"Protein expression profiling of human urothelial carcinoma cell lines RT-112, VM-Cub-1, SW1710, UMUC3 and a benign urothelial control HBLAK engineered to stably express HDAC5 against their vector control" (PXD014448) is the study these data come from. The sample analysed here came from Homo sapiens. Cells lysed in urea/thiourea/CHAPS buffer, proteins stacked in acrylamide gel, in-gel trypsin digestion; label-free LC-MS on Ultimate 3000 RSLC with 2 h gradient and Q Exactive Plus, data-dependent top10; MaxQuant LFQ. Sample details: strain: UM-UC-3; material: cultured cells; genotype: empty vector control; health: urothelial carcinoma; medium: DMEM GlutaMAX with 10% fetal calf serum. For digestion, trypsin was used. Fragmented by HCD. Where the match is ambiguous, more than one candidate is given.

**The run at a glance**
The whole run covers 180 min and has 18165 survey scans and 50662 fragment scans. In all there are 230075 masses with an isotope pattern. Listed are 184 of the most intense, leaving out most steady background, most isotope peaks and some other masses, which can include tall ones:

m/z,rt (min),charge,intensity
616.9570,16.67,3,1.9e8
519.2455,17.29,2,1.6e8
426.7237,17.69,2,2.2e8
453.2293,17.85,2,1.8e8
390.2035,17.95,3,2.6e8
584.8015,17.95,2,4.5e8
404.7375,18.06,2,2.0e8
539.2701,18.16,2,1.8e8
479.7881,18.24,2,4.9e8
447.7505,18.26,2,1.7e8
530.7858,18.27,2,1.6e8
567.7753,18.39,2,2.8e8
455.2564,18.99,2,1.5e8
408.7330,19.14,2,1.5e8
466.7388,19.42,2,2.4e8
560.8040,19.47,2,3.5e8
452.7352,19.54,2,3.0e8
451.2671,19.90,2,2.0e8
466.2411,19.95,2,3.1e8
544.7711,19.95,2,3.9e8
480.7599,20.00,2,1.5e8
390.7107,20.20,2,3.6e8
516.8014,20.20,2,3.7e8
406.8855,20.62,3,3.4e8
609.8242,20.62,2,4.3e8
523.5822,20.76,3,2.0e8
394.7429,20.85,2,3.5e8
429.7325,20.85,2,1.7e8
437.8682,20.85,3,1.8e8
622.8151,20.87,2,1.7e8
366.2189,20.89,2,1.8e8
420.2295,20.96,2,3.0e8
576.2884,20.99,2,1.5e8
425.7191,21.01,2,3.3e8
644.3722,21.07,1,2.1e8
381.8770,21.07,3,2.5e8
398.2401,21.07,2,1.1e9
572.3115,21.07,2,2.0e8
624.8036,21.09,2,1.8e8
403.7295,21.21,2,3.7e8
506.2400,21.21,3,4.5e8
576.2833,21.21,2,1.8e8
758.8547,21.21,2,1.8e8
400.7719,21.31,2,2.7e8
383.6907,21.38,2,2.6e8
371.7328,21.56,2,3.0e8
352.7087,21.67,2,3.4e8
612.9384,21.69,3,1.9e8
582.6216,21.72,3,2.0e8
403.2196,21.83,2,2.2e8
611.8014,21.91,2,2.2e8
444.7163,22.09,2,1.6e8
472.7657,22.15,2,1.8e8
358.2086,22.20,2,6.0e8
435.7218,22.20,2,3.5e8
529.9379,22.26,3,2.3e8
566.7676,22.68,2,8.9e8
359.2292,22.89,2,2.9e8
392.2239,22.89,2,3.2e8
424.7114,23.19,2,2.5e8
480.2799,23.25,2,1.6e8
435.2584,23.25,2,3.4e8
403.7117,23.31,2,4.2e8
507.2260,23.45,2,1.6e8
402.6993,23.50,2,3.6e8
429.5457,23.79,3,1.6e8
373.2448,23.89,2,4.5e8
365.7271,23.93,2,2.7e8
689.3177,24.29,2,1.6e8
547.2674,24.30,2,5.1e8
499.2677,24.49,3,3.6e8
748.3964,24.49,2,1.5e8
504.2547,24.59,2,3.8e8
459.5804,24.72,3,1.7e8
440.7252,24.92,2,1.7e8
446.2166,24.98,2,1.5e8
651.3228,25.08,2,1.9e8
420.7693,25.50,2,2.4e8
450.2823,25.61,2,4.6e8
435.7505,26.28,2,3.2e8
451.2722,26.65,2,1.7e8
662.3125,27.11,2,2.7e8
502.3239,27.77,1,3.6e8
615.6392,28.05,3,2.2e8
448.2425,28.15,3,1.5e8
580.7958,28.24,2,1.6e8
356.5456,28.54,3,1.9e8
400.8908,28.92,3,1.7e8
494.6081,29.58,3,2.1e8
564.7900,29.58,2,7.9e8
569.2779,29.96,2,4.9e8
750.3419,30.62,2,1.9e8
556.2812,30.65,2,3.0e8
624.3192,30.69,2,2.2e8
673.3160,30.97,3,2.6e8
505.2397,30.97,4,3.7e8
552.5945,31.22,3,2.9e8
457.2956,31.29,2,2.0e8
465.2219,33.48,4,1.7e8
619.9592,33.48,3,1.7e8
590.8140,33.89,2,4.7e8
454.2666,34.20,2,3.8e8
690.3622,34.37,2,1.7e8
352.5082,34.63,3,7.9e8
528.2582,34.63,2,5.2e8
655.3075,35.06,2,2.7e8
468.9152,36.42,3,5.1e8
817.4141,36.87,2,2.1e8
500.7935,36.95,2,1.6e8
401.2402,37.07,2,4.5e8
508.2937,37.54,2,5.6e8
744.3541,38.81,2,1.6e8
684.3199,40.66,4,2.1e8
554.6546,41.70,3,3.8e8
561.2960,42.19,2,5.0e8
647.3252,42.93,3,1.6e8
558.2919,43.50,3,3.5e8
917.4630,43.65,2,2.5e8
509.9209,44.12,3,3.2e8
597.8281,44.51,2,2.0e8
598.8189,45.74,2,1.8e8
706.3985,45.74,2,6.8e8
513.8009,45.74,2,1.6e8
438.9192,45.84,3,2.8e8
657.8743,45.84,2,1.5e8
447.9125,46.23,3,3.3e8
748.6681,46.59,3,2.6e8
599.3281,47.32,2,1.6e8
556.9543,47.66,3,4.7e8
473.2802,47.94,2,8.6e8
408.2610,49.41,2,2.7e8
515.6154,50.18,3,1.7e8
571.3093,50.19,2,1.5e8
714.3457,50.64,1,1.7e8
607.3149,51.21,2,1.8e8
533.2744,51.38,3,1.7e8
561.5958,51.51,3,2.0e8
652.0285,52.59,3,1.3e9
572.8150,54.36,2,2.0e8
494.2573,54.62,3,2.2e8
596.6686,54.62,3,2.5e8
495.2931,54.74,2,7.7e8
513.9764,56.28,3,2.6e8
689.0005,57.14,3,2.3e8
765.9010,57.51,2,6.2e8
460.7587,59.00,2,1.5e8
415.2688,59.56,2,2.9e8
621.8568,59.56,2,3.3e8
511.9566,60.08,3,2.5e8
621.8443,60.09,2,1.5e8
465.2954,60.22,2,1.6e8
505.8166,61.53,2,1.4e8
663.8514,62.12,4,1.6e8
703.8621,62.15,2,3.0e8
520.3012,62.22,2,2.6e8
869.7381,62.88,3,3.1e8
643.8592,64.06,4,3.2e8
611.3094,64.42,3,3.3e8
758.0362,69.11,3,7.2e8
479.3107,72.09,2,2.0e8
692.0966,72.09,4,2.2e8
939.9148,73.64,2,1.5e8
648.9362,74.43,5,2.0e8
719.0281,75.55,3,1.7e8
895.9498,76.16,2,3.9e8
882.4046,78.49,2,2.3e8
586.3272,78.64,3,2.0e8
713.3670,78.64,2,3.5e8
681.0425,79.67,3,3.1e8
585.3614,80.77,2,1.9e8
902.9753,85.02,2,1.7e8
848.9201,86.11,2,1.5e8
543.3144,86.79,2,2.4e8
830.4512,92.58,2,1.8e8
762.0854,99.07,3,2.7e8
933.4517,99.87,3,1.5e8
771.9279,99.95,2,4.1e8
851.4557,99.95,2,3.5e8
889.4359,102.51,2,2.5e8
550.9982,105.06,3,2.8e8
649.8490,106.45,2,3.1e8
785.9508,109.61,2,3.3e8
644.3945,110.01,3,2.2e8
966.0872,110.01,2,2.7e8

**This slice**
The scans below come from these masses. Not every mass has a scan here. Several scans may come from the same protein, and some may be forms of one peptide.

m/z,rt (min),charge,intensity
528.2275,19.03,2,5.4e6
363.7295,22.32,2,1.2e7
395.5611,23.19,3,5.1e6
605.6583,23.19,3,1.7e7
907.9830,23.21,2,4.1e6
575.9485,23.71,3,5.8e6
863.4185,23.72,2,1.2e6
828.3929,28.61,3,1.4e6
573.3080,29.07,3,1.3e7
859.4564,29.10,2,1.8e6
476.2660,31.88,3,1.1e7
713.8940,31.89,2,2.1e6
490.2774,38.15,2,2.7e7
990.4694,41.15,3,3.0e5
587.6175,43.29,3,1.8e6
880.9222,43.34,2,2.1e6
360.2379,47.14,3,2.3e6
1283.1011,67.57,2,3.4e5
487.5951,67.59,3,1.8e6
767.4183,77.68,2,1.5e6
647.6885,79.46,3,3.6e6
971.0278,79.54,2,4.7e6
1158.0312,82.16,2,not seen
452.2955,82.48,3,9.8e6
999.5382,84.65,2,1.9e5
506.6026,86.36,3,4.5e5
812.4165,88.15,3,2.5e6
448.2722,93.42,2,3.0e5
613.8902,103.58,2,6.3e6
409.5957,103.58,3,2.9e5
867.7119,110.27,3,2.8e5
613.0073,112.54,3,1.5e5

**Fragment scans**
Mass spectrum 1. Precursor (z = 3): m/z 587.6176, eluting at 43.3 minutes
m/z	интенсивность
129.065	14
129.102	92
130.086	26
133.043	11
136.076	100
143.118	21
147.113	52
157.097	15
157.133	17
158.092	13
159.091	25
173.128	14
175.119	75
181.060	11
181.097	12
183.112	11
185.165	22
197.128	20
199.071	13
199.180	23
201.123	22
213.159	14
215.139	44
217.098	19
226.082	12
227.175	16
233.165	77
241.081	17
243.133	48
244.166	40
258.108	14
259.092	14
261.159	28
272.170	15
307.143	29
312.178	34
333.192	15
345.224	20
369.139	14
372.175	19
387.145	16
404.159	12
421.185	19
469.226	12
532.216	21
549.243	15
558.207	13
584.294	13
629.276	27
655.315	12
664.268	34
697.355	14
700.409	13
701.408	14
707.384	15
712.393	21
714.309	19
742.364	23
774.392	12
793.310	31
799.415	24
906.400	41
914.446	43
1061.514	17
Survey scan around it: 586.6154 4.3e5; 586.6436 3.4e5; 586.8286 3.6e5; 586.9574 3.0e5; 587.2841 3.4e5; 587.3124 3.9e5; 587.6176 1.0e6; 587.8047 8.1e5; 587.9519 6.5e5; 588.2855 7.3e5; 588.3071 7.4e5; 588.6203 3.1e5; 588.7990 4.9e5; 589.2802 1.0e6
Candidate sequences:
1. LEEEQIILEDQNC(cam)K (0.99)
From: Myosin-9 (MYH9, P35579)
Peak labels:
- y1-H2O+, 129.102
- y1-NH3+, 130.086
- imm(C(cam)), 133.043
- y1+, 147.113
- a2+, 215.139
- b2+, 243.133
- y2+, 307.143
- b3+, 372.175
- y3-NH3+, 404.159
- y3+, 421.185
- y4-NH3+, 532.216
- y4+, 549.243
- b5+, 629.276
- y5+, 664.268
- b6+, 742.364
- y6+, 793.310
- y7+, 906.400

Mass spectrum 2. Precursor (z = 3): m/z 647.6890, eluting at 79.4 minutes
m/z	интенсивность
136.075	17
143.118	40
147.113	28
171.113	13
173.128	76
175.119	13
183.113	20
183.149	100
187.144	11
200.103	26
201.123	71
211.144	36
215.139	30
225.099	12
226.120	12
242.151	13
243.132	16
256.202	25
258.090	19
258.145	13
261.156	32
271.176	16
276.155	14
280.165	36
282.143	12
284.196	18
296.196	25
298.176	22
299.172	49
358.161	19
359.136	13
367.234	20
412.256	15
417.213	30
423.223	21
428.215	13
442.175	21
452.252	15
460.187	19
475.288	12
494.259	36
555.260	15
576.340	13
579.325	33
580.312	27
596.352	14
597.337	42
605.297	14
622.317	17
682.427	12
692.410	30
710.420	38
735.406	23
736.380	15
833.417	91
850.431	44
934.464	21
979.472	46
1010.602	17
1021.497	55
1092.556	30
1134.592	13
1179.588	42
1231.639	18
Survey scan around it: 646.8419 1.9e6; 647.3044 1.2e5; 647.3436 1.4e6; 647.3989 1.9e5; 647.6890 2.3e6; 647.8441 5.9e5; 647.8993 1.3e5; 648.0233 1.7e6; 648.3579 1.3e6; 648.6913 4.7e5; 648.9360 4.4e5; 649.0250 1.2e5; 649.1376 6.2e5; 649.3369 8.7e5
Candidate sequences:
1. QAVLGAGLPISTPC(cam)TTINK (0.99)
From: Acetyl-CoA acetyltransferase, mitochondrial (ACAT1, P24752)
Peak labels:
- y1+, 147.113
- b2+, 200.103
- internal LGA, 242.151
- y2+, 261.156
- a3+, 271.176
- internal PIS-H2O, 280.165
- b3-NH3+, 282.143
- internal AVL, 284.196
- internal PIS, 298.176
- b3+, 299.172
- internal TPC(cam), 359.136
- b4+, 412.256
- y7++, 417.213
- b5-NH3+, 452.252
- internal TPC(cam)T, 460.187
- y4+, 475.288
- y5+, 576.340
- b7-H2O+, 579.325
- b7-NH3+, 580.312
- b7+, 597.337
- a8+, 682.427
- b8-H2O+, 692.410
- b8+, 710.420
- y7+, 833.417
- y8+, 934.464
- y9+, 1021.497
- y10+, 1134.592
- y11+, 1231.639
Likely co-fragmented peptide: ISLEDIQAFEK (2+, m/z 646.84): b2+ 201.123, y2+ 276.155, y3+ 423.223, y4+ 494.259, y5+ 622.317, y6+ 735.406, y7+ 850.431, y8+ 979.472, y9+ 1092.556, y10+ 1179.588

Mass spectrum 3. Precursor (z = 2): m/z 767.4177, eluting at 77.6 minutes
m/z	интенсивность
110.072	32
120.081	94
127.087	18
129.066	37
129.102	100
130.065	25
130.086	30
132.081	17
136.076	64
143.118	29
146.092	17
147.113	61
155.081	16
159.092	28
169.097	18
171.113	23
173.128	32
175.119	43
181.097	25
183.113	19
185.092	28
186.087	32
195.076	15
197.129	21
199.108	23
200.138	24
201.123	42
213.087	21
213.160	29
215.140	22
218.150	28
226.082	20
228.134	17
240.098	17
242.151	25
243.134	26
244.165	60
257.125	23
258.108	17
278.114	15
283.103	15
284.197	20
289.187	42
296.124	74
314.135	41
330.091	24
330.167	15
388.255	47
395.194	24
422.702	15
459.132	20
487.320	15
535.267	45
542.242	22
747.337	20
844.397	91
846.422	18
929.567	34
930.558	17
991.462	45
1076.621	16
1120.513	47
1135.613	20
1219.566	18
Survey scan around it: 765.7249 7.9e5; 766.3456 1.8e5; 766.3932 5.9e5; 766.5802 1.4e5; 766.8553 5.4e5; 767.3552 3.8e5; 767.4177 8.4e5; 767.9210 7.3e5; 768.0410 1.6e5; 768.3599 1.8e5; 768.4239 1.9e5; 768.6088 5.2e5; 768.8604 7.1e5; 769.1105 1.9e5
Candidate sequences:
1. AGQNSFSLELVVAAK (0.99)
From: Palladin (PALLD, Q8WX93)
Peak labels:
- imm(F), 120.081
- b2+, 129.066
- y1-H2O+, 129.102
- y1-NH3+, 130.086
- y1+, 147.113
- y2-H2O+, 200.138
- y2-NH3+, 201.123
- y2+, 218.150
- b3-NH3+, 240.098
- internal VAA, 242.151
- b3+, 257.125
- y3+, 289.187
- internal SLE, 330.167
- y4+, 388.255
- y5+, 487.320
- y9+, 929.567

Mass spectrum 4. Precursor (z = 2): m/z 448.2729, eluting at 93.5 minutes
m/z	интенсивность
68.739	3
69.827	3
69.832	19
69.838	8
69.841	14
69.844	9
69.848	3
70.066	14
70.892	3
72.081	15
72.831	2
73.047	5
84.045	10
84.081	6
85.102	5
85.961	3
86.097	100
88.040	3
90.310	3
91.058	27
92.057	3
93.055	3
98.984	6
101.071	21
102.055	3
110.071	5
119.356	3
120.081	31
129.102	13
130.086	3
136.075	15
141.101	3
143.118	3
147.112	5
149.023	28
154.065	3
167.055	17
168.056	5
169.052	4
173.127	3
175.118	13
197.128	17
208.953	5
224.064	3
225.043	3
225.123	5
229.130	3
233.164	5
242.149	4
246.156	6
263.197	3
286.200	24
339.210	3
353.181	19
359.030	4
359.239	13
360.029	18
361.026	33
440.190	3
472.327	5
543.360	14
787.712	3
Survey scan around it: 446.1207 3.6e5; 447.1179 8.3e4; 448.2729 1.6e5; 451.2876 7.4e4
Candidate sequences:
1. (pyro)-QLQALLAR (0.99)
From: Isoform 2 of Synaptopodin (SYNPO, Q8N3V7-2)
Peak labels:
- a1+, 84.045
- imm(L/I), 86.097
- imm(Q), 101.071
- y1+, 175.118
- a2+, 197.128
- b2+, 225.123
- y2-NH3+, 229.130
- y2+, 246.156
- b3+, 353.181
- y3+, 359.239
- y4+, 472.327
- y5+, 543.360

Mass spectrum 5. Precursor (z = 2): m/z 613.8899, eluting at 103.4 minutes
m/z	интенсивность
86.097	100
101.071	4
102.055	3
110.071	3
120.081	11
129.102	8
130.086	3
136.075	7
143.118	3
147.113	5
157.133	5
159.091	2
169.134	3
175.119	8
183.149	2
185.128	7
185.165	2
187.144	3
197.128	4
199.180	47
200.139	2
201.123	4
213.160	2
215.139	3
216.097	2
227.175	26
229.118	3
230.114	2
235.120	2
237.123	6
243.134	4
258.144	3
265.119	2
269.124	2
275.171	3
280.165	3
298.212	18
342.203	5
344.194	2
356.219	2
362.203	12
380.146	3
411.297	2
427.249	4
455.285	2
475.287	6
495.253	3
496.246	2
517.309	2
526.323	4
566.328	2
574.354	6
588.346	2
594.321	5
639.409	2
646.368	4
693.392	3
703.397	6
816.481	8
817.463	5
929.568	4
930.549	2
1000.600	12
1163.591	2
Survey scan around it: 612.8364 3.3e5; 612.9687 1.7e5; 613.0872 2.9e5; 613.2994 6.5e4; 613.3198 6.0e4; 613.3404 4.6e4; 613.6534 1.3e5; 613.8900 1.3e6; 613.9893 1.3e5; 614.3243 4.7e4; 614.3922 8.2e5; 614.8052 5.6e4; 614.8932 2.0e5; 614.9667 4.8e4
Candidate sequences:
1. LIALLEVLSQK (0.99)
From: Filamin-A (FLNA, P21333) (or a close relative)
Peak labels:
- imm(L/I), 86.097
- imm(Q), 101.071
- imm(E), 102.055
- y1-H2O+, 129.102
- y1-NH3+, 130.086
- y1+, 147.113
- internal IA-CO, 157.133
- internal IA, 185.128
- internal VL-CO, 185.165
- a2+, 199.180
- internal LS, 201.123
- internal VL, 213.160
- internal LE-CO, 215.139
- internal SQ, 216.097
- b2+, 227.175
- internal EV, 229.118
- internal LE, 243.134
- y2-NH3+, 258.144
- y2+, 275.171
- b3+, 298.212
- internal LEV, 342.203
- y3-H2O+, 344.194
- internal LLE, 356.219
- y3+, 362.203
- b4+, 411.297
- internal LLEV, 455.285
- y4+, 475.287
- y5+, 574.354
- y6+, 703.397
- y7+, 816.481
- y8+, 929.568
- y9+, 1000.600

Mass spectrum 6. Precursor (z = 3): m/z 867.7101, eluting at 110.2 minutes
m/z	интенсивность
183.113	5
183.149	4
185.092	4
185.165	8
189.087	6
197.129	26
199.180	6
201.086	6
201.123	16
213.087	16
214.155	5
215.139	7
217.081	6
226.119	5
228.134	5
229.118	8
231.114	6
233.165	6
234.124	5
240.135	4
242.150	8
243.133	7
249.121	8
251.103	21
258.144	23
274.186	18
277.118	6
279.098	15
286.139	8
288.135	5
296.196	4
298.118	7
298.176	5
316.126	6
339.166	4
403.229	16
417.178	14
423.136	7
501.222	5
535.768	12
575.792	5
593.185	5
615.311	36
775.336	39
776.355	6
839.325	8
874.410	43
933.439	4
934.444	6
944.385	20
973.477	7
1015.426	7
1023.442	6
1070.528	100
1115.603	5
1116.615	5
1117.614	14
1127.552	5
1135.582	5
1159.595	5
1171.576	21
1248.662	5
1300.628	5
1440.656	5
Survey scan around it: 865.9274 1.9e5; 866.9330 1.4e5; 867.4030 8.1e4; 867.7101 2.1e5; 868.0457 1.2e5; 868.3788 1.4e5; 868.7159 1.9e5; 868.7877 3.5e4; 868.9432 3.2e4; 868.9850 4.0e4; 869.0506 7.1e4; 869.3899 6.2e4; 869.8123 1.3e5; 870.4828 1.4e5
Candidate sequences:
1. TSEC(cam)DFVFEWETPVVC(cam)PDEVR (0.90)
From: Cation-independent mannose-6-phosphate receptor (IGF2R, P11717)
Peak labels:
- internal PD-CO, 185.092
- b2+, 189.087
- internal PV, 197.129
- internal EV-CO, 201.123
- internal PD, 213.087
- internal SE, 217.081
- internal EV, 229.118
- internal FE-CO, 249.121
- y2+, 274.186
- internal FE, 277.118
- internal EW-CO, 288.135
- internal PVV, 296.196
- internal EW-H2O, 298.118
- internal TPV, 298.176
- internal EW, 316.126
- y3+, 403.229
- internal WET, 417.178
- internal C(cam)DF, 423.136
- y9++, 535.768
- b5+, 593.185
- y5+, 615.311
- y6+, 775.336
- b7+, 839.325
- y7+, 874.410
- y8+, 973.477
- y9+, 1070.528
- y10+, 1171.576
- y11+, 1300.628

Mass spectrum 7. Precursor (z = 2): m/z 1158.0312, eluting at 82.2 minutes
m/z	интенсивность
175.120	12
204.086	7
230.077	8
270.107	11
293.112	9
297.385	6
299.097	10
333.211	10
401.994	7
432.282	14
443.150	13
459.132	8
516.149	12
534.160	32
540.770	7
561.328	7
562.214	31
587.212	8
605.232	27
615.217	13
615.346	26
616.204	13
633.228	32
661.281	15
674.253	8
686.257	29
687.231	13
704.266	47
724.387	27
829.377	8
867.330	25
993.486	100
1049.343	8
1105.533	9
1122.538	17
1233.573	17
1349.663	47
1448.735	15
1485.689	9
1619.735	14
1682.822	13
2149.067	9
Candidate sequences:
1. (cam)-DGSC(cam)GVAYVVQEPGDYEVSVK (0.60)
From: Filamin-A (FLNA, P21333), if the peptide is right
Peak labels:
- b2+, 230.077
- internal PGD, 270.107
- internal YE, 293.112
- b3-H2O+, 299.097
- y3+, 333.211
- y4+, 432.282
- b4-H2O+, 459.132
- b5-H2O+, 516.149
- b5+, 534.160
- y5+, 561.328
- internal PGDYE, 562.214
- a6+, 605.232
- b6-H2O+, 615.217
- b6+, 633.228
- internal PGDYEV, 661.281
- b7-H2O+, 686.257
- b7+, 704.266
- y6+, 724.387
- b8+, 867.330
- y9+, 993.486
- y10+, 1122.538
- y11-NH3+, 1233.573
- y12+, 1349.663
- y13+, 1448.735
- y15+, 1682.822

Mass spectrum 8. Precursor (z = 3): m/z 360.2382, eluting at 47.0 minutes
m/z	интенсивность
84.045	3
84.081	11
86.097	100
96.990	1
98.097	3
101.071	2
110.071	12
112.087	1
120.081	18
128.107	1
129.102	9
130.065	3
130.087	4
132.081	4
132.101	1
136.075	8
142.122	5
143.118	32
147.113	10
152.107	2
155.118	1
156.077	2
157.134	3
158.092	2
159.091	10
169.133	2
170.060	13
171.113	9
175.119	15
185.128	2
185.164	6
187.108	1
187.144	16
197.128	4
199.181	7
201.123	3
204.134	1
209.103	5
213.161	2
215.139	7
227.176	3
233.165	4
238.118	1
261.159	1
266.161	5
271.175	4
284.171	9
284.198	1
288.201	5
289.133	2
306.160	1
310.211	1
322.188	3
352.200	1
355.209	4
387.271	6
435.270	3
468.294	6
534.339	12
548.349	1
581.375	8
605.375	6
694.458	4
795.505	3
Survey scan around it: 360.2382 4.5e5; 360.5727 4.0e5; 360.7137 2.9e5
Candidate sequences:
1. AVLTILLAHK (0.99)
From: Zinc finger C3HC-type protein 1 (ZC3HC1, Q86WB0)
Peak labels:
- imm(K-NH3), 84.081
- imm(L/I), 86.097
- imm(H), 110.071
- y1-H2O+, 129.102
- y1-NH3+, 130.087
- a2+, 143.118
- y1+, 147.113
- internal LA-CO, 157.134
- b2+, 171.113
- internal LA, 185.128
- internal VL-CO, 185.164
- internal LT-CO, 187.144
- internal LT-H2O, 197.128
- internal IL-CO, 199.181
- internal AH, 209.103
- internal VL, 213.161
- internal LT, 215.139
- internal IL, 227.176
- y2-H2O+, 266.161
- y2+, 284.171
- b3+, 284.198
- internal LAH, 322.188
- y3+, 355.209
- internal LLAH, 435.270
- y4+, 468.294
- y5+, 581.375
- y6+, 694.458
- y7+, 795.505

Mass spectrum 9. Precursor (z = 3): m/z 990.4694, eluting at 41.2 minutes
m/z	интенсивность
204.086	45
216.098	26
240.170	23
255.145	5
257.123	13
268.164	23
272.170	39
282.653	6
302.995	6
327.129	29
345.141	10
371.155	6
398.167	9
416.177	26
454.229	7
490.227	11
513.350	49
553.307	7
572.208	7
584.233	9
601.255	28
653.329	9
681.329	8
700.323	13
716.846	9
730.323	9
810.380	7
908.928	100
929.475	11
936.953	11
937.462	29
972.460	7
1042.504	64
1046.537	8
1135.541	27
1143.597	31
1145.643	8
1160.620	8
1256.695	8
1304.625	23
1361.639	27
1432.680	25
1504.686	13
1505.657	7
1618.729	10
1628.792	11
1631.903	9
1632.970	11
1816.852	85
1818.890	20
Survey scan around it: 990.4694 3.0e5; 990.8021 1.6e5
Candidate sequences:
1. (cam)-GTEAGQVGEPGIPTGEAGPSC(cam)SSASDKLPR (0.30)
From: Protein phosphatase 1G (PPM1G, O15355), if the peptide is right
Peak labels:
- b2+, 216.098
- y2-NH3+, 255.145
- internal AGQ, 257.123
- internal PGI, 268.164
- y2+, 272.170
- b3-H2O+, 327.129
- b3+, 345.141
- b4-H2O+, 398.167
- b4+, 416.177
- y4+, 513.350
- b6-NH3+, 584.233
- b6+, 601.255
- y13++, 681.329
- b7+, 700.323
- y14++, 716.846
- y18++, 908.928
- y21++, 1042.504
- y23++, 1135.541
- y12+, 1304.625
- y13+, 1361.639
- y14+, 1432.680
- y16+, 1618.729
- y18+, 1816.852

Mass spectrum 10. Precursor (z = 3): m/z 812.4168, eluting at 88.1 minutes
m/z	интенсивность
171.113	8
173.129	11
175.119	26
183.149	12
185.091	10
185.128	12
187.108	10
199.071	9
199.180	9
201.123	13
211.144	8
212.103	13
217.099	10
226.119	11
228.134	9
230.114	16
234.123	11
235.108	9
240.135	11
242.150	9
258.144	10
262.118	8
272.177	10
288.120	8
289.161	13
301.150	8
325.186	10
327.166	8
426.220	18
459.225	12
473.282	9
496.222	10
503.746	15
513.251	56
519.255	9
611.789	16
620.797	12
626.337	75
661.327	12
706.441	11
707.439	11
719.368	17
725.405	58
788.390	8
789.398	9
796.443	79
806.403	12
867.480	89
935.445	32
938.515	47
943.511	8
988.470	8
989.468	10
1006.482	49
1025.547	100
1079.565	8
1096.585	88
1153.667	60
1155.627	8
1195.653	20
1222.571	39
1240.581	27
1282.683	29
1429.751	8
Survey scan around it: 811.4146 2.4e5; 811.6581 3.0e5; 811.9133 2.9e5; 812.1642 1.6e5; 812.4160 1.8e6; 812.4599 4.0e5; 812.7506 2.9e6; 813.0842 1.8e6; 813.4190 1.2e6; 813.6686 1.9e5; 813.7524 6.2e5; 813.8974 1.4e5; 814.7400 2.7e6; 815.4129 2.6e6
Candidate sequences:
1. KNFESLSEAFSVASAAAVLSHNR (0.99)
From: Dolichyl-diphosphooligosaccharide--protein glycosyltransferase subunit 2 (RPN2, P04844)
Peak labels:
- internal VA, 171.113
- internal SL-CO, 173.129
- y1+, 175.119
- internal SV, 187.108
- internal SL, 201.123
- internal ASA-H2O, 212.103
- b2-NH3+, 226.119
- internal ASA, 230.114
- internal NF-CO, 234.123
- internal FS, 235.108
- internal SVA-H2O, 240.135
- internal AAV, 242.150
- internal SVA, 258.144
- internal NF, 262.118
- internal SEA, 288.120
- y2+, 289.161
- internal ASAA, 301.150
- y3+, 426.220
- b8-H2O++, 459.225
- y4-NH3+, 496.222
- b9++, 503.746
- y4+, 513.251
- b4+, 519.255
- b11-H2O++, 611.789
- b11++, 620.797
- y5+, 626.337
- b12-H2O++, 661.327
- b6+, 719.368
- y6+, 725.405
- b7-H2O+, 788.390
- y7+, 796.443
- b7+, 806.403
- y8+, 867.480
- b8+, 935.445
- y9+, 938.515
- b9-H2O+, 988.470
- b9-H2O+ M+1, 989.468
- b9+, 1006.482
- y10+, 1025.547
- y11-NH3+, 1079.565
- y11+, 1096.585
- y12+, 1195.653
- b11-H2O+, 1222.571
- b11+, 1240.581
- y13+, 1282.683
- y14+, 1429.751

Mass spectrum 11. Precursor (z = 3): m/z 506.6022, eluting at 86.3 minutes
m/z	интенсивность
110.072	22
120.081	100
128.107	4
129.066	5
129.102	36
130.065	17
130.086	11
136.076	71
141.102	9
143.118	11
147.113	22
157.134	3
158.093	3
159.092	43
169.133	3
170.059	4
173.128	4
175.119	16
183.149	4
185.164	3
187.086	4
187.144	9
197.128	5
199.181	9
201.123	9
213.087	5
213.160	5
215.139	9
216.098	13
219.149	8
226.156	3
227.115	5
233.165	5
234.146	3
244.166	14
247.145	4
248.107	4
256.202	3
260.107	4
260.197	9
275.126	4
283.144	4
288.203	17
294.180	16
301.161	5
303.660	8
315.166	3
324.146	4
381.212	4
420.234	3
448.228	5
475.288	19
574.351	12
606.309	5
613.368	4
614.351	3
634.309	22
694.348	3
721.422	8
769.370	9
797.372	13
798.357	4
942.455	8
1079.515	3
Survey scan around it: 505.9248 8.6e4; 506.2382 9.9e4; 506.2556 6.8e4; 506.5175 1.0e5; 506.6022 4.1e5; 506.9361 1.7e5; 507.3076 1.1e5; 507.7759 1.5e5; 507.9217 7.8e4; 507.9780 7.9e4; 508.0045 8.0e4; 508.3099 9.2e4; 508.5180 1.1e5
Candidate sequences:
1. (cam)-SRFWYFVSQLK (0.65)
From: Large ribosomal subunit protein eL20 (RPL18A, Q02543), if the peptide is right
Peak labels:
- imm(F), 120.081
- y1-H2O+, 129.102
- y1-NH3+, 130.086
- imm(Y), 136.076
- y1+, 147.113
- imm(W), 159.092
- internal SQ, 216.098
- internal FV-CO, 219.149
- internal FV, 247.145
- y2+, 260.197
- b2+, 301.161
- internal VSQ, 315.166
- a3+, 420.234
- b3+, 448.228
- y4+, 475.288
- y5+, 574.351
- b4+, 634.309
- y6+, 721.422
- b5+, 797.372

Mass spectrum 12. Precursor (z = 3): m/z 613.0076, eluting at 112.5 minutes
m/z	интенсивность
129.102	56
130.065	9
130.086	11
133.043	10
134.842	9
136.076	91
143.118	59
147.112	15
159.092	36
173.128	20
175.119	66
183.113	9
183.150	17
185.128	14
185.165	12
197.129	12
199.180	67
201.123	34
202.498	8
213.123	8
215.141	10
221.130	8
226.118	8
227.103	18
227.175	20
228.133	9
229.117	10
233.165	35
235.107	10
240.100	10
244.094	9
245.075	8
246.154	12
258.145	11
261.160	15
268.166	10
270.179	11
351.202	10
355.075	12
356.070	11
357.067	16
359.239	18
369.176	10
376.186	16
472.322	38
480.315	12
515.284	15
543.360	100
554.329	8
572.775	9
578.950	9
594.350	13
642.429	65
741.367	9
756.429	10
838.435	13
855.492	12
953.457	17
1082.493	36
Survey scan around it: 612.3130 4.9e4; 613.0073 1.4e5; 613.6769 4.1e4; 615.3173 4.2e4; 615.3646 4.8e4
Candidate sequences:
1. (cam)-LPIVNEDDELVAIIAR (0.70)
From: Inosine-5'-monophosphate dehydrogenase 2 (IMPDH2, P12268), if the peptide is right
Peak labels:
- a1+, 143.118
- y1+, 175.119
- y2+, 246.154
- b2+, 268.166
- y3+, 359.239
- y4+, 472.322
- b4+, 480.315
- y5+, 543.360
- b5+, 594.350
- y6+, 642.429
- b7+, 838.435
- b8+, 953.457
- b9+, 1082.493

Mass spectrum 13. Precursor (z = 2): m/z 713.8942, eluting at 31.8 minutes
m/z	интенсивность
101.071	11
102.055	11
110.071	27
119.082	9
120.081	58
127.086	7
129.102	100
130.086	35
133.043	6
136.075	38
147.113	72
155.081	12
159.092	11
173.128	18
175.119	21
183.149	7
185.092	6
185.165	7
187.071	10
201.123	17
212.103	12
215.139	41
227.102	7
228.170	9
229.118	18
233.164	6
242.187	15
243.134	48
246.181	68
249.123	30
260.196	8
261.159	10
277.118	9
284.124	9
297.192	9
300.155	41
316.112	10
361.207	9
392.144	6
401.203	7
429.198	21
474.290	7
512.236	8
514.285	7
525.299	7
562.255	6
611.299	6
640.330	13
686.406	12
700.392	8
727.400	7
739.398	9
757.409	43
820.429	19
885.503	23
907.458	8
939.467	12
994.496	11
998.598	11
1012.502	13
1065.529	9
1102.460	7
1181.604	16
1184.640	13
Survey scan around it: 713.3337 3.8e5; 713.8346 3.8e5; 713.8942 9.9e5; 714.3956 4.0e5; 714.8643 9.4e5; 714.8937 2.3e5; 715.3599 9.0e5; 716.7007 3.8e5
Candidate sequences:
1. LEGELKGPELDVK (0.99)
From: Neuroblast differentiation-associated protein AHNAK (AHNAK, Q09666)
Peak labels:
- imm(E), 102.055
- internal GP-CO, 127.086
- y1-H2O+, 129.102
- y1-NH3+, 130.086
- y1+, 147.113
- internal GP, 155.081
- internal EG, 187.071
- internal LD-CO, 201.123
- a2+, 215.139
- internal PE, 227.102
- y2-H2O+, 228.170
- internal LD, 229.118
- internal LK, 242.187
- b2+, 243.134
- y2+, 246.181
- internal GPE, 284.124
- b3+, 300.155
- internal EGE, 316.112
- y3+, 361.207
- a4+, 401.203
- b4+, 429.198
- y4+, 474.290
- y6+, 700.392
- b7+, 727.400
- y7-H2O+, 739.398
- y7+, 757.409
- y8+, 885.503
- b11+, 1181.604

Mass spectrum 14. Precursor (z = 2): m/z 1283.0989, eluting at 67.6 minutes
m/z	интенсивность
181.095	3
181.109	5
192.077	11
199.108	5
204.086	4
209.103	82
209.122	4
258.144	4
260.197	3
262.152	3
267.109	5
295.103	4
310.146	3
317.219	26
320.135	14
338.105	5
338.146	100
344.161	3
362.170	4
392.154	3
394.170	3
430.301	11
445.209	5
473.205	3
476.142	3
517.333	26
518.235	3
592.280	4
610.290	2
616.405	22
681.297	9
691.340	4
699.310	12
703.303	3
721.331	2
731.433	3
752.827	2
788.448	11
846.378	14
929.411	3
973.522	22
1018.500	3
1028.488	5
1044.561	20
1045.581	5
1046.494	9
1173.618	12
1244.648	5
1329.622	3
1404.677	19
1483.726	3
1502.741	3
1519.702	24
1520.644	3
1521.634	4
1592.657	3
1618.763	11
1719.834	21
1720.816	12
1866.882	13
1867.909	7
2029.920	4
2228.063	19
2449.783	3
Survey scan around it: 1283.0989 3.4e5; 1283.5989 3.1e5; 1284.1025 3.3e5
Candidate sequences:
1. AHEPTYFTVDC(cam)AEAGQGDVSIGIK (0.99)
From: Filamin-A (FLNA, P21333)
Peak labels:
- internal PT-H2O, 181.095
- a2+, 181.109
- internal PT, 199.108
- b2+, 209.103
- internal SIG, 258.144
- y2+, 260.197
- internal HE, 267.109
- a3+, 310.146
- y3+, 317.219
- b3-H2O+, 320.135
- b3+, 338.146
- internal PTY-H2O, 344.161
- internal PTY, 362.170
- y4+, 430.301
- internal DC(cam)AE, 476.142
- y5+, 517.333
- b5-H2O+, 518.235
- internal PTYFT, 610.290
- y6+, 616.405
- b6-H2O+, 681.297
- b6+, 699.310
- y7+, 731.433
- y8+, 788.448
- b7+, 846.378
- b8-H2O+, 929.411
- y10+, 973.522
- a9+, 1018.500
- b9-H2O+, 1028.488
- y11+, 1044.561
- b9+, 1046.494
- y12+, 1173.618
- y13+, 1244.648
- y14+, 1404.677
- y15+, 1519.702
- b13+, 1521.634
- b14+, 1592.657
- y16+, 1618.763
- y17+, 1719.834
- y18+, 1866.882
- y19+, 2029.920
- y21+, 2228.063

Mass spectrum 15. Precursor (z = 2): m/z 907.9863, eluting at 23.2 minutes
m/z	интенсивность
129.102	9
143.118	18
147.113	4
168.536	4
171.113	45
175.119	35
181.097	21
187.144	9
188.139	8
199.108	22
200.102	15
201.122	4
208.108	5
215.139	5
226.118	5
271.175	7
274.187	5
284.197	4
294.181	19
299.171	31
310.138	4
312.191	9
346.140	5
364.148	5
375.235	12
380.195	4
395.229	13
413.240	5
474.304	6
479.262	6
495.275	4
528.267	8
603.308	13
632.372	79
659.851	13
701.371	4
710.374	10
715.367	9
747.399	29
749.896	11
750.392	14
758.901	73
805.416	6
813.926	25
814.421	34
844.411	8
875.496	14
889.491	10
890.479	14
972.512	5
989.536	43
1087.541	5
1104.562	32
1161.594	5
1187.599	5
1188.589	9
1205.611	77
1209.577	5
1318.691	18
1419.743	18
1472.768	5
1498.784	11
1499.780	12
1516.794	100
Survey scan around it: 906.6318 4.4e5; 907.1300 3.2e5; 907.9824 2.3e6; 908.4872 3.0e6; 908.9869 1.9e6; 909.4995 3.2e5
Candidate sequences:
1. VAQPTITDNKDGTVTVR (0.99)
From: Filamin-A (FLNA, P21333)
Peak labels:
- a2+, 143.118
- b2+, 171.113
- y1+, 175.119
- internal PT-H2O, 181.097
- internal TI-CO, 187.144
- internal PT, 199.108
- internal AQ, 200.102
- internal TV, 201.122
- internal TI, 215.139
- internal QP, 226.118
- a3+, 271.175
- y2+, 274.187
- internal PTI-H2O, 294.181
- b3+, 299.171
- internal PTI, 312.191
- y3+, 375.235
- internal PTIT, 413.240
- y4+, 474.304
- b5-H2O+, 479.262
- y9++, 495.275
- internal PTITD, 528.267
- y11++, 603.308
- y6+, 632.372
- y12++, 659.851
- y13-H2O++, 701.371
- y13++, 710.374
- y7+, 747.399
- y14-H2O++, 749.896
- y14-NH3++, 750.392
- y14++, 758.901
- y15-H2O++, 813.926
- y15-NH3++, 814.421
- y8+, 875.496
- y9-NH3+, 972.512
- y9+, 989.536
- y10-NH3+, 1087.541
- y10+, 1104.562
- y11-H2O+, 1187.599
- y11-NH3+, 1188.589
- y11+, 1205.611
- y12+, 1318.691
- y13+, 1419.743
- y14-H2O+, 1498.784
- y14-NH3+, 1499.780
- y14+, 1516.794

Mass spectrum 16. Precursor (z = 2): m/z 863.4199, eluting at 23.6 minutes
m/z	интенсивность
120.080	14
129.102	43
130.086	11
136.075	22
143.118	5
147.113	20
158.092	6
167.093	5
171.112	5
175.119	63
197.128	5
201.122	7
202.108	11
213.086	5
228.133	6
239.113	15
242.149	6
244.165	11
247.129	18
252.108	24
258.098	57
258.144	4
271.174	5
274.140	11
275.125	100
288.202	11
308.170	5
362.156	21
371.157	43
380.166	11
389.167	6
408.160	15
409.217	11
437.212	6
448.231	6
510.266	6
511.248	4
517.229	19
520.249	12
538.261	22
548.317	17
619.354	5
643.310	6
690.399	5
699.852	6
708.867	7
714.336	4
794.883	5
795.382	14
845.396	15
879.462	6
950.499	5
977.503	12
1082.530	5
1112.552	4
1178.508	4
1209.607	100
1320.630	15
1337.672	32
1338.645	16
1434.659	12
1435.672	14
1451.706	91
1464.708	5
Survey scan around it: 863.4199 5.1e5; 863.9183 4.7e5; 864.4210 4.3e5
Candidate sequences:
1. HHNQPYC(cam)GIAPYIR (0.99)
From: U1 small nuclear ribonucleoprotein 70 kDa (SNRNP70, P08621)
Peak labels:
- imm(Y), 136.075
- internal GI-CO, 143.118
- y1-NH3+, 158.092
- internal GI, 171.112
- y1+, 175.119
- internal GIA, 242.149
- a2+, 247.129
- internal HN, 252.108
- y2-NH3+, 271.174
- b2+, 275.125
- y2+, 288.202
- b3-H2O+, 371.157
- internal HNQ, 380.166
- b3+, 389.167
- b4+, 517.229
- y4+, 548.317
- y5+, 619.354
- y13++, 794.883
- y9+, 1112.552
- b10+, 1178.508
- y10+, 1209.607
- y11-NH3+, 1320.630
- y11+, 1337.672
- y12+, 1451.706

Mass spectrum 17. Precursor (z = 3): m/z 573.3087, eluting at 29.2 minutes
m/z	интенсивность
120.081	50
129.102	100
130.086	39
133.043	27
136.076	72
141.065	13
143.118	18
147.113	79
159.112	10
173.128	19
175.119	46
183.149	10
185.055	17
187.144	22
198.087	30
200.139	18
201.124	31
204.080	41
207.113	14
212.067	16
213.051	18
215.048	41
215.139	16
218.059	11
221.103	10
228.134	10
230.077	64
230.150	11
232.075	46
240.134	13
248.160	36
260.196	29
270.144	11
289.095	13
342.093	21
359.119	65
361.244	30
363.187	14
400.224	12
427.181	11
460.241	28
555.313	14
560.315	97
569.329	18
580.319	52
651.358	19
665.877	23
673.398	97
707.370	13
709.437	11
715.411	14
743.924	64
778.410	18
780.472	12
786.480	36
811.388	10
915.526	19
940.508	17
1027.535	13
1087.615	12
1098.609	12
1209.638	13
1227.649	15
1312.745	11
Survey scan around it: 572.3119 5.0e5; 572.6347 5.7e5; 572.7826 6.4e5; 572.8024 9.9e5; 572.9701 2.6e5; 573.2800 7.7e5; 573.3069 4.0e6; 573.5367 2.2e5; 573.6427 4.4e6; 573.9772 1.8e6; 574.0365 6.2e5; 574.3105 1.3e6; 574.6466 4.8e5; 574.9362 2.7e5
Candidate sequences:
1. AC(cam)GVSRPVIAC(cam)SVTIK (0.99)
From: NHP2-like protein 1 (SNU13, P55769)
Peak labels:
- y1-H2O+, 129.102
- y1-NH3+, 130.086
- imm(C(cam)), 133.043
- y1+, 147.113
- a2+, 204.080
- b2+, 232.075
- y2+, 260.196
- b3+, 289.095
- y3+, 361.244
- y12++, 665.877
- y6+, 707.370
- y13++, 715.411
- y14++, 743.924
- y7+, 778.410
- b9+, 940.508
- y10+, 1087.615
- y12-H2O+, 1312.745

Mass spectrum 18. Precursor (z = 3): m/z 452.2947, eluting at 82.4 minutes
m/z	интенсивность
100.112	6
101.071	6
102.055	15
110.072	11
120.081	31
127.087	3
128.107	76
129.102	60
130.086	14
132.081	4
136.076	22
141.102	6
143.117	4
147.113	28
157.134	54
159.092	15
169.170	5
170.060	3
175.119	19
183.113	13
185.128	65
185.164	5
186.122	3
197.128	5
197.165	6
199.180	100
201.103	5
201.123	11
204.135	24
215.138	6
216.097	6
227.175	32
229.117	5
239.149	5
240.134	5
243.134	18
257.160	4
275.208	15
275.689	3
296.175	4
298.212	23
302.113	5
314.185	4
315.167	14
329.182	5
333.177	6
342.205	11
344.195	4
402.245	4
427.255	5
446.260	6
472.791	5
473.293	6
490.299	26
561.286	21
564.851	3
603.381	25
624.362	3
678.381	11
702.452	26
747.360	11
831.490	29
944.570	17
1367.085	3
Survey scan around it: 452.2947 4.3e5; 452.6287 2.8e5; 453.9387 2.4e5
Compared with scan 5, this peptide measures about 128.10 Da heavier. Shared peaks include that scan's b2+, b3+ and y1+. Moved by the same mass: that scan's y3+ to 490.299 (y4+ here), y4+ to 603.381 (y5+ here), y5+ to 702.452 (y6+ here), y6+ to 831.490 (y7+ here), y7+ to 944.570 (y8+ here).
Candidate sequences:
1. LIALLEVLSQKK (0.99)
From: Filamin-A (FLNA, P21333)
Peak labels:
- imm(Q), 101.071
- imm(E), 102.055
- y1-H2O+, 129.102
- y1-NH3+, 130.086
- y1+, 147.113
- a2+, 199.180
- b2+, 227.175
- y2+, 275.208
- b3+, 298.212
- internal LSQ, 329.182
- internal ALLE, 427.255
- y8++, 472.791
- y8++ M+1, 473.293
- y4+, 490.299
- y10++, 564.851
- y5+, 603.381
- y6+, 702.452
- y7+, 831.490
- y8+, 944.570

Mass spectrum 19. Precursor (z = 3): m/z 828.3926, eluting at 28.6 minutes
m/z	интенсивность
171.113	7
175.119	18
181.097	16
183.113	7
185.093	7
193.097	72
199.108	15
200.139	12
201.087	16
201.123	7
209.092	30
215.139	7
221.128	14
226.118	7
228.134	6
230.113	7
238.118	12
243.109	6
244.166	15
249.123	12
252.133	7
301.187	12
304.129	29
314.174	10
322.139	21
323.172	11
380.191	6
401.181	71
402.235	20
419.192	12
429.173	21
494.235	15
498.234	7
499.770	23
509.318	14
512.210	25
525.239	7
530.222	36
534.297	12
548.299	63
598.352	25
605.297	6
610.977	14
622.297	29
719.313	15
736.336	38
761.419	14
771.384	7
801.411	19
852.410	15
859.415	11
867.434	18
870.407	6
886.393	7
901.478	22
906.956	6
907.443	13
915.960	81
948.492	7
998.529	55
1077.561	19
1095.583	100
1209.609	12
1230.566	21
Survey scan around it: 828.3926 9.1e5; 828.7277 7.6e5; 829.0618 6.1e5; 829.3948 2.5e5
Candidate sequences: no reliable match

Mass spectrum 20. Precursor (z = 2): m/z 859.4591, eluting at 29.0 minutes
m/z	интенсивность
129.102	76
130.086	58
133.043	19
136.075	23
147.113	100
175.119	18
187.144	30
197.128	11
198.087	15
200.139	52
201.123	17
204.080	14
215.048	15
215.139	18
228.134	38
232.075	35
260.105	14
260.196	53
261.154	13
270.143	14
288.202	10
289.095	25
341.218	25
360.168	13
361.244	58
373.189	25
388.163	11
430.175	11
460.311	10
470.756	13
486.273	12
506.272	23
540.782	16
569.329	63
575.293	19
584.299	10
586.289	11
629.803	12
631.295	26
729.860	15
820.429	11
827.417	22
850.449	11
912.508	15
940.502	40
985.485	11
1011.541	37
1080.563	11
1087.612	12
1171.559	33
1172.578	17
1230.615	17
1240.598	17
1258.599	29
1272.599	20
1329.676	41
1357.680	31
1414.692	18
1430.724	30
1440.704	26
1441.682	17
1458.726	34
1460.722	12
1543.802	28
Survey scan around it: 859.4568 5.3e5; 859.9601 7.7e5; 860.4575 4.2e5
Same neutral mass as scan 17, in a different charge state and at about the same time. The peaks in common include that scan's b2+, b3+, b9+, y1+, y2+, y3+ and y10+.
Candidate sequences:
1. AC(cam)GVSRPVIAC(cam)SVTIK (0.99)
From: NHP2-like protein 1 (SNU13, P55769)
Peak labels:
- y1-H2O+, 129.102
- y1-NH3+, 130.086
- imm(C(cam)), 133.043
- y1+, 147.113
- internal TI-CO, 187.144
- internal PV, 197.128
- internal VT, 201.123
- a2+, 204.080
- internal TI, 215.139
- b2+, 232.075
- y2+, 260.196
- b3+, 289.095
- a4+, 360.168
- y3+, 361.244
- b4+, 388.163
- y4+, 460.311
- b9++, 470.756
- b10++, 506.272
- b11++, 586.289
- b12++, 629.803
- b6+, 631.295
- b14++, 729.860
- b8+, 827.417
- precursor-H2O++, 850.449
- a9+, 912.508
- b9+, 940.502
- b10+, 1011.541
- y10+, 1087.612
- b11+, 1171.559
- b12-H2O+, 1240.598
- b12+, 1258.599
- a13+, 1329.676
- b13+, 1357.680
- a14+, 1430.724
- b14-H2O+, 1440.704
- b14-NH3+, 1441.682
- b14+, 1458.726

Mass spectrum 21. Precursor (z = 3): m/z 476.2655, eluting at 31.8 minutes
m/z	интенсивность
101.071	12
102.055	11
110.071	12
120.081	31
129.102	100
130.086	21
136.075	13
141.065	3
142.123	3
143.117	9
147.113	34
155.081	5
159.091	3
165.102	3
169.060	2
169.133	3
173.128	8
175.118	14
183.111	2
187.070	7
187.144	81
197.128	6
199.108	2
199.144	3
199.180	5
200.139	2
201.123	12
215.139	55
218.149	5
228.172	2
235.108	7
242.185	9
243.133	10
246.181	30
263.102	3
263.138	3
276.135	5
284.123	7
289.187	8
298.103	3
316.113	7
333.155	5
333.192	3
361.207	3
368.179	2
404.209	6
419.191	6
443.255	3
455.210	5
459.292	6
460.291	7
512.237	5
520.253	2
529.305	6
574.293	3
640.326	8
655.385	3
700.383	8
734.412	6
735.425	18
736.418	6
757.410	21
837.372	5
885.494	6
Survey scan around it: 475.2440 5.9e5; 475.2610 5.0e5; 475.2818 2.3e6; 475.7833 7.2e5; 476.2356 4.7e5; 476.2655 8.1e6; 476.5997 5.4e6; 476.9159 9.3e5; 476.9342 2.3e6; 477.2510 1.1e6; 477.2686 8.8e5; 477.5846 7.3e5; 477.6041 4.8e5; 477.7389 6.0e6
Same neutral mass as scan 13, in a different charge state and at about the same time. Shared peaks include scan 13's b2+, y1+, y2+, y3+, y6+, y7+ and y8+.
Candidate sequences:
1. LEGELKGPELDVK (0.99)
From: Neuroblast differentiation-associated protein AHNAK (AHNAK, Q09666)
Peak labels:
- imm(E), 102.055
- y1-H2O+, 129.102
- y1-NH3+, 130.086
- y1+, 147.113
- a2+, 215.139
- y2-H2O+, 228.172
- b2+, 243.133
- y2+, 246.181
- internal GPE, 284.123
- internal EGE-H2O, 298.103
- internal EGE, 316.113
- y3+, 361.207
- b8-NH3++, 404.209
- y8++, 443.255
- internal PELD, 455.210
- y6+, 700.383
- y7+, 757.410
- y8+, 885.494

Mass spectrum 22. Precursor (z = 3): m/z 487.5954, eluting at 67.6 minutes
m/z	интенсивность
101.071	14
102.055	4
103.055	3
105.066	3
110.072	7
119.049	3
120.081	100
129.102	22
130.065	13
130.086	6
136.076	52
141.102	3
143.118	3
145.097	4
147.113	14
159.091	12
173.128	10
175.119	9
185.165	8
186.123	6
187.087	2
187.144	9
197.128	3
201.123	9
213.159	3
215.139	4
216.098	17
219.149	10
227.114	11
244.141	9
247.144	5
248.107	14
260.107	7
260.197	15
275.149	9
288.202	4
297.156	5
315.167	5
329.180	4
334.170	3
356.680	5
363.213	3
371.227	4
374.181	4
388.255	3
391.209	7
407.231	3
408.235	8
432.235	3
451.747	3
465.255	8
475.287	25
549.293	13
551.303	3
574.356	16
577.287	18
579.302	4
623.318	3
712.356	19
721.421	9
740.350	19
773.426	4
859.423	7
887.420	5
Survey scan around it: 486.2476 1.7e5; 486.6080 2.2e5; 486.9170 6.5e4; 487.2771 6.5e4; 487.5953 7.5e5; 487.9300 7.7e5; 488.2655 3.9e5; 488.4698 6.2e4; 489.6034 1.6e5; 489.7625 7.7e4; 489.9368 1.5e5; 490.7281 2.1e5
Candidate sequences:
1. SRFWYFVSQLK (0.99)
From: Large ribosomal subunit protein eL20 (RPL18A, Q02543)
Peak labels:
- imm(Q), 101.071
- imm(F), 120.081
- y1-H2O+, 129.102
- y1-NH3+, 130.086
- imm(Y), 136.076
- y1+, 147.113
- imm(W), 159.091
- internal SQ, 216.098
- internal FV-CO, 219.149
- b2-NH3+, 227.114
- b2+, 244.141
- internal FV, 247.144
- y2+, 260.197
- internal VSQ-H2O, 297.156
- internal VSQ, 315.167
- internal SQL, 329.180
- a3+, 363.213
- y3-NH3+, 371.227
- b3-NH3+, 374.181
- y3+, 388.255
- b3+, 391.209
- y4+, 475.287
- a4+, 549.293
- y5+, 574.356
- b4+, 577.287
- a5+, 712.356
- y6+, 721.421
- b5+, 740.350
- a6+, 859.423
- b6+, 887.420

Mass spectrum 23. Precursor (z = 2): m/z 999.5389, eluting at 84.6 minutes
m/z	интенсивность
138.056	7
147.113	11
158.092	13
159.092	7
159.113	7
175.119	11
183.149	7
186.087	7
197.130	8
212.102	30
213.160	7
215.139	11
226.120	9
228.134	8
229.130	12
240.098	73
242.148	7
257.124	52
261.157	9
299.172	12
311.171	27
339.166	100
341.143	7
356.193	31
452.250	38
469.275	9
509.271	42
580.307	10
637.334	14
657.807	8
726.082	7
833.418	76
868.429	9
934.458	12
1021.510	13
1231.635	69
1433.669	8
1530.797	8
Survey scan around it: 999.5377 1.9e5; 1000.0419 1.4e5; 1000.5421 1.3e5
Candidate sequences:
1. (cam)-QAVLGAGLPISTPC(cam)TTINK (0.30)
From: Acetyl-CoA acetyltransferase, mitochondrial (ACAT1, P24752), if the peptide is right
Peak labels:
- y1+, 147.113
- a1+, 158.092
- b1+, 186.087
- internal TI-H2O, 197.130
- internal VL, 213.160
- internal TI, 215.139
- internal IN, 228.134
- a2+, 229.130
- b2-NH3+, 240.098
- internal LGA, 242.148
- b2+, 257.124
- y2+, 261.157
- internal LGAG, 299.172
- b3-NH3+, 339.166
- b3+, 356.193
- b4-NH3+, 452.250
- b4+, 469.275
- b5-NH3+, 509.271
- b6-NH3+, 580.307
- b7-NH3+, 637.334
- y7+, 833.418
- y8+, 934.458
- y9+, 1021.510
- y11+, 1231.635

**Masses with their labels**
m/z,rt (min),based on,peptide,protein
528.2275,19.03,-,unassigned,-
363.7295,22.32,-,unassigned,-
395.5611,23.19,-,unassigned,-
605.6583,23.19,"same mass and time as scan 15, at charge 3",VAQPTITDNKDGTVTVR,FLNA
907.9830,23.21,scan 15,VAQPTITDNKDGTVTVR,FLNA
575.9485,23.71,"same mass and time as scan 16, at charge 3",HHNQPYC(cam)GIAPYIR,SNRNP70
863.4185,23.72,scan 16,HHNQPYC(cam)GIAPYIR,SNRNP70
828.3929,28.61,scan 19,unassigned,-
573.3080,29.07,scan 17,AC(cam)GVSRPVIAC(cam)SVTIK,SNU13
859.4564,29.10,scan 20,AC(cam)GVSRPVIAC(cam)SVTIK,SNU13
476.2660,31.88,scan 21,LEGELKGPELDVK,AHNAK
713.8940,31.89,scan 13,LEGELKGPELDVK,AHNAK
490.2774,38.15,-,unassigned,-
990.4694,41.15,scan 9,(cam)-GTEAGQVGEPGIPTGEAGPSC(cam)SSASDKLPR (only a guess),"PPM1G, if the peptide is right"
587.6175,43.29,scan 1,LEEEQIILEDQNC(cam)K,MYH9
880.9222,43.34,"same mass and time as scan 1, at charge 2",LEEEQIILEDQNC(cam)K,MYH9
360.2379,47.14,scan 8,AVLTILLAHK,ZC3HC1
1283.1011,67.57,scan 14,AHEPTYFTVDC(cam)AEAGQGDVSIGIK,FLNA
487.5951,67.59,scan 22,SRFWYFVSQLK,RPL18A
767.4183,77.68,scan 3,AGQNSFSLELVVAAK,PALLD
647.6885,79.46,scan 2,QAVLGAGLPISTPC(cam)TTINK,ACAT1
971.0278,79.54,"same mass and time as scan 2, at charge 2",QAVLGAGLPISTPC(cam)TTINK,ACAT1
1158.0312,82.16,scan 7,(cam)-DGSC(cam)GVAYVVQEPGDYEVSVK (uncertain),"FLNA, if the peptide is right"
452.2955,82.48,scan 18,LIALLEVLSQKK,FLNA
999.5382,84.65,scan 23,(cam)-QAVLGAGLPISTPC(cam)TTINK (only a guess),"ACAT1, if the peptide is right"
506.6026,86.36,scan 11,(cam)-SRFWYFVSQLK (uncertain),"RPL18A, if the peptide is right"
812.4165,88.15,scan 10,KNFESLSEAFSVASAAAVLSHNR,RPN2
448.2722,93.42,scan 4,(pyro)-QLQALLAR,SYNPO
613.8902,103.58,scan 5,LIALLEVLSQK,FLNA (or a close relative)
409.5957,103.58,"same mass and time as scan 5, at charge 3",LIALLEVLSQK,FLNA (or a close relative)
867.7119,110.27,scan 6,TSEC(cam)DFVFEWETPVVC(cam)PDEVR,IGF2R
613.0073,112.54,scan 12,(cam)-LPIVNEDDELVAIIAR (uncertain),"IMPDH2, if the peptide is right"

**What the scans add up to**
- Scans 5, 14, 15 and 18: 4 peptides of Filamin-A (FLNA, P21333). These scans cover residues 77-88, 786-809 and 1815-1831 of its 2647 residues. 1 of the peptides could also come from a close relative. Scan 7 may belong here too.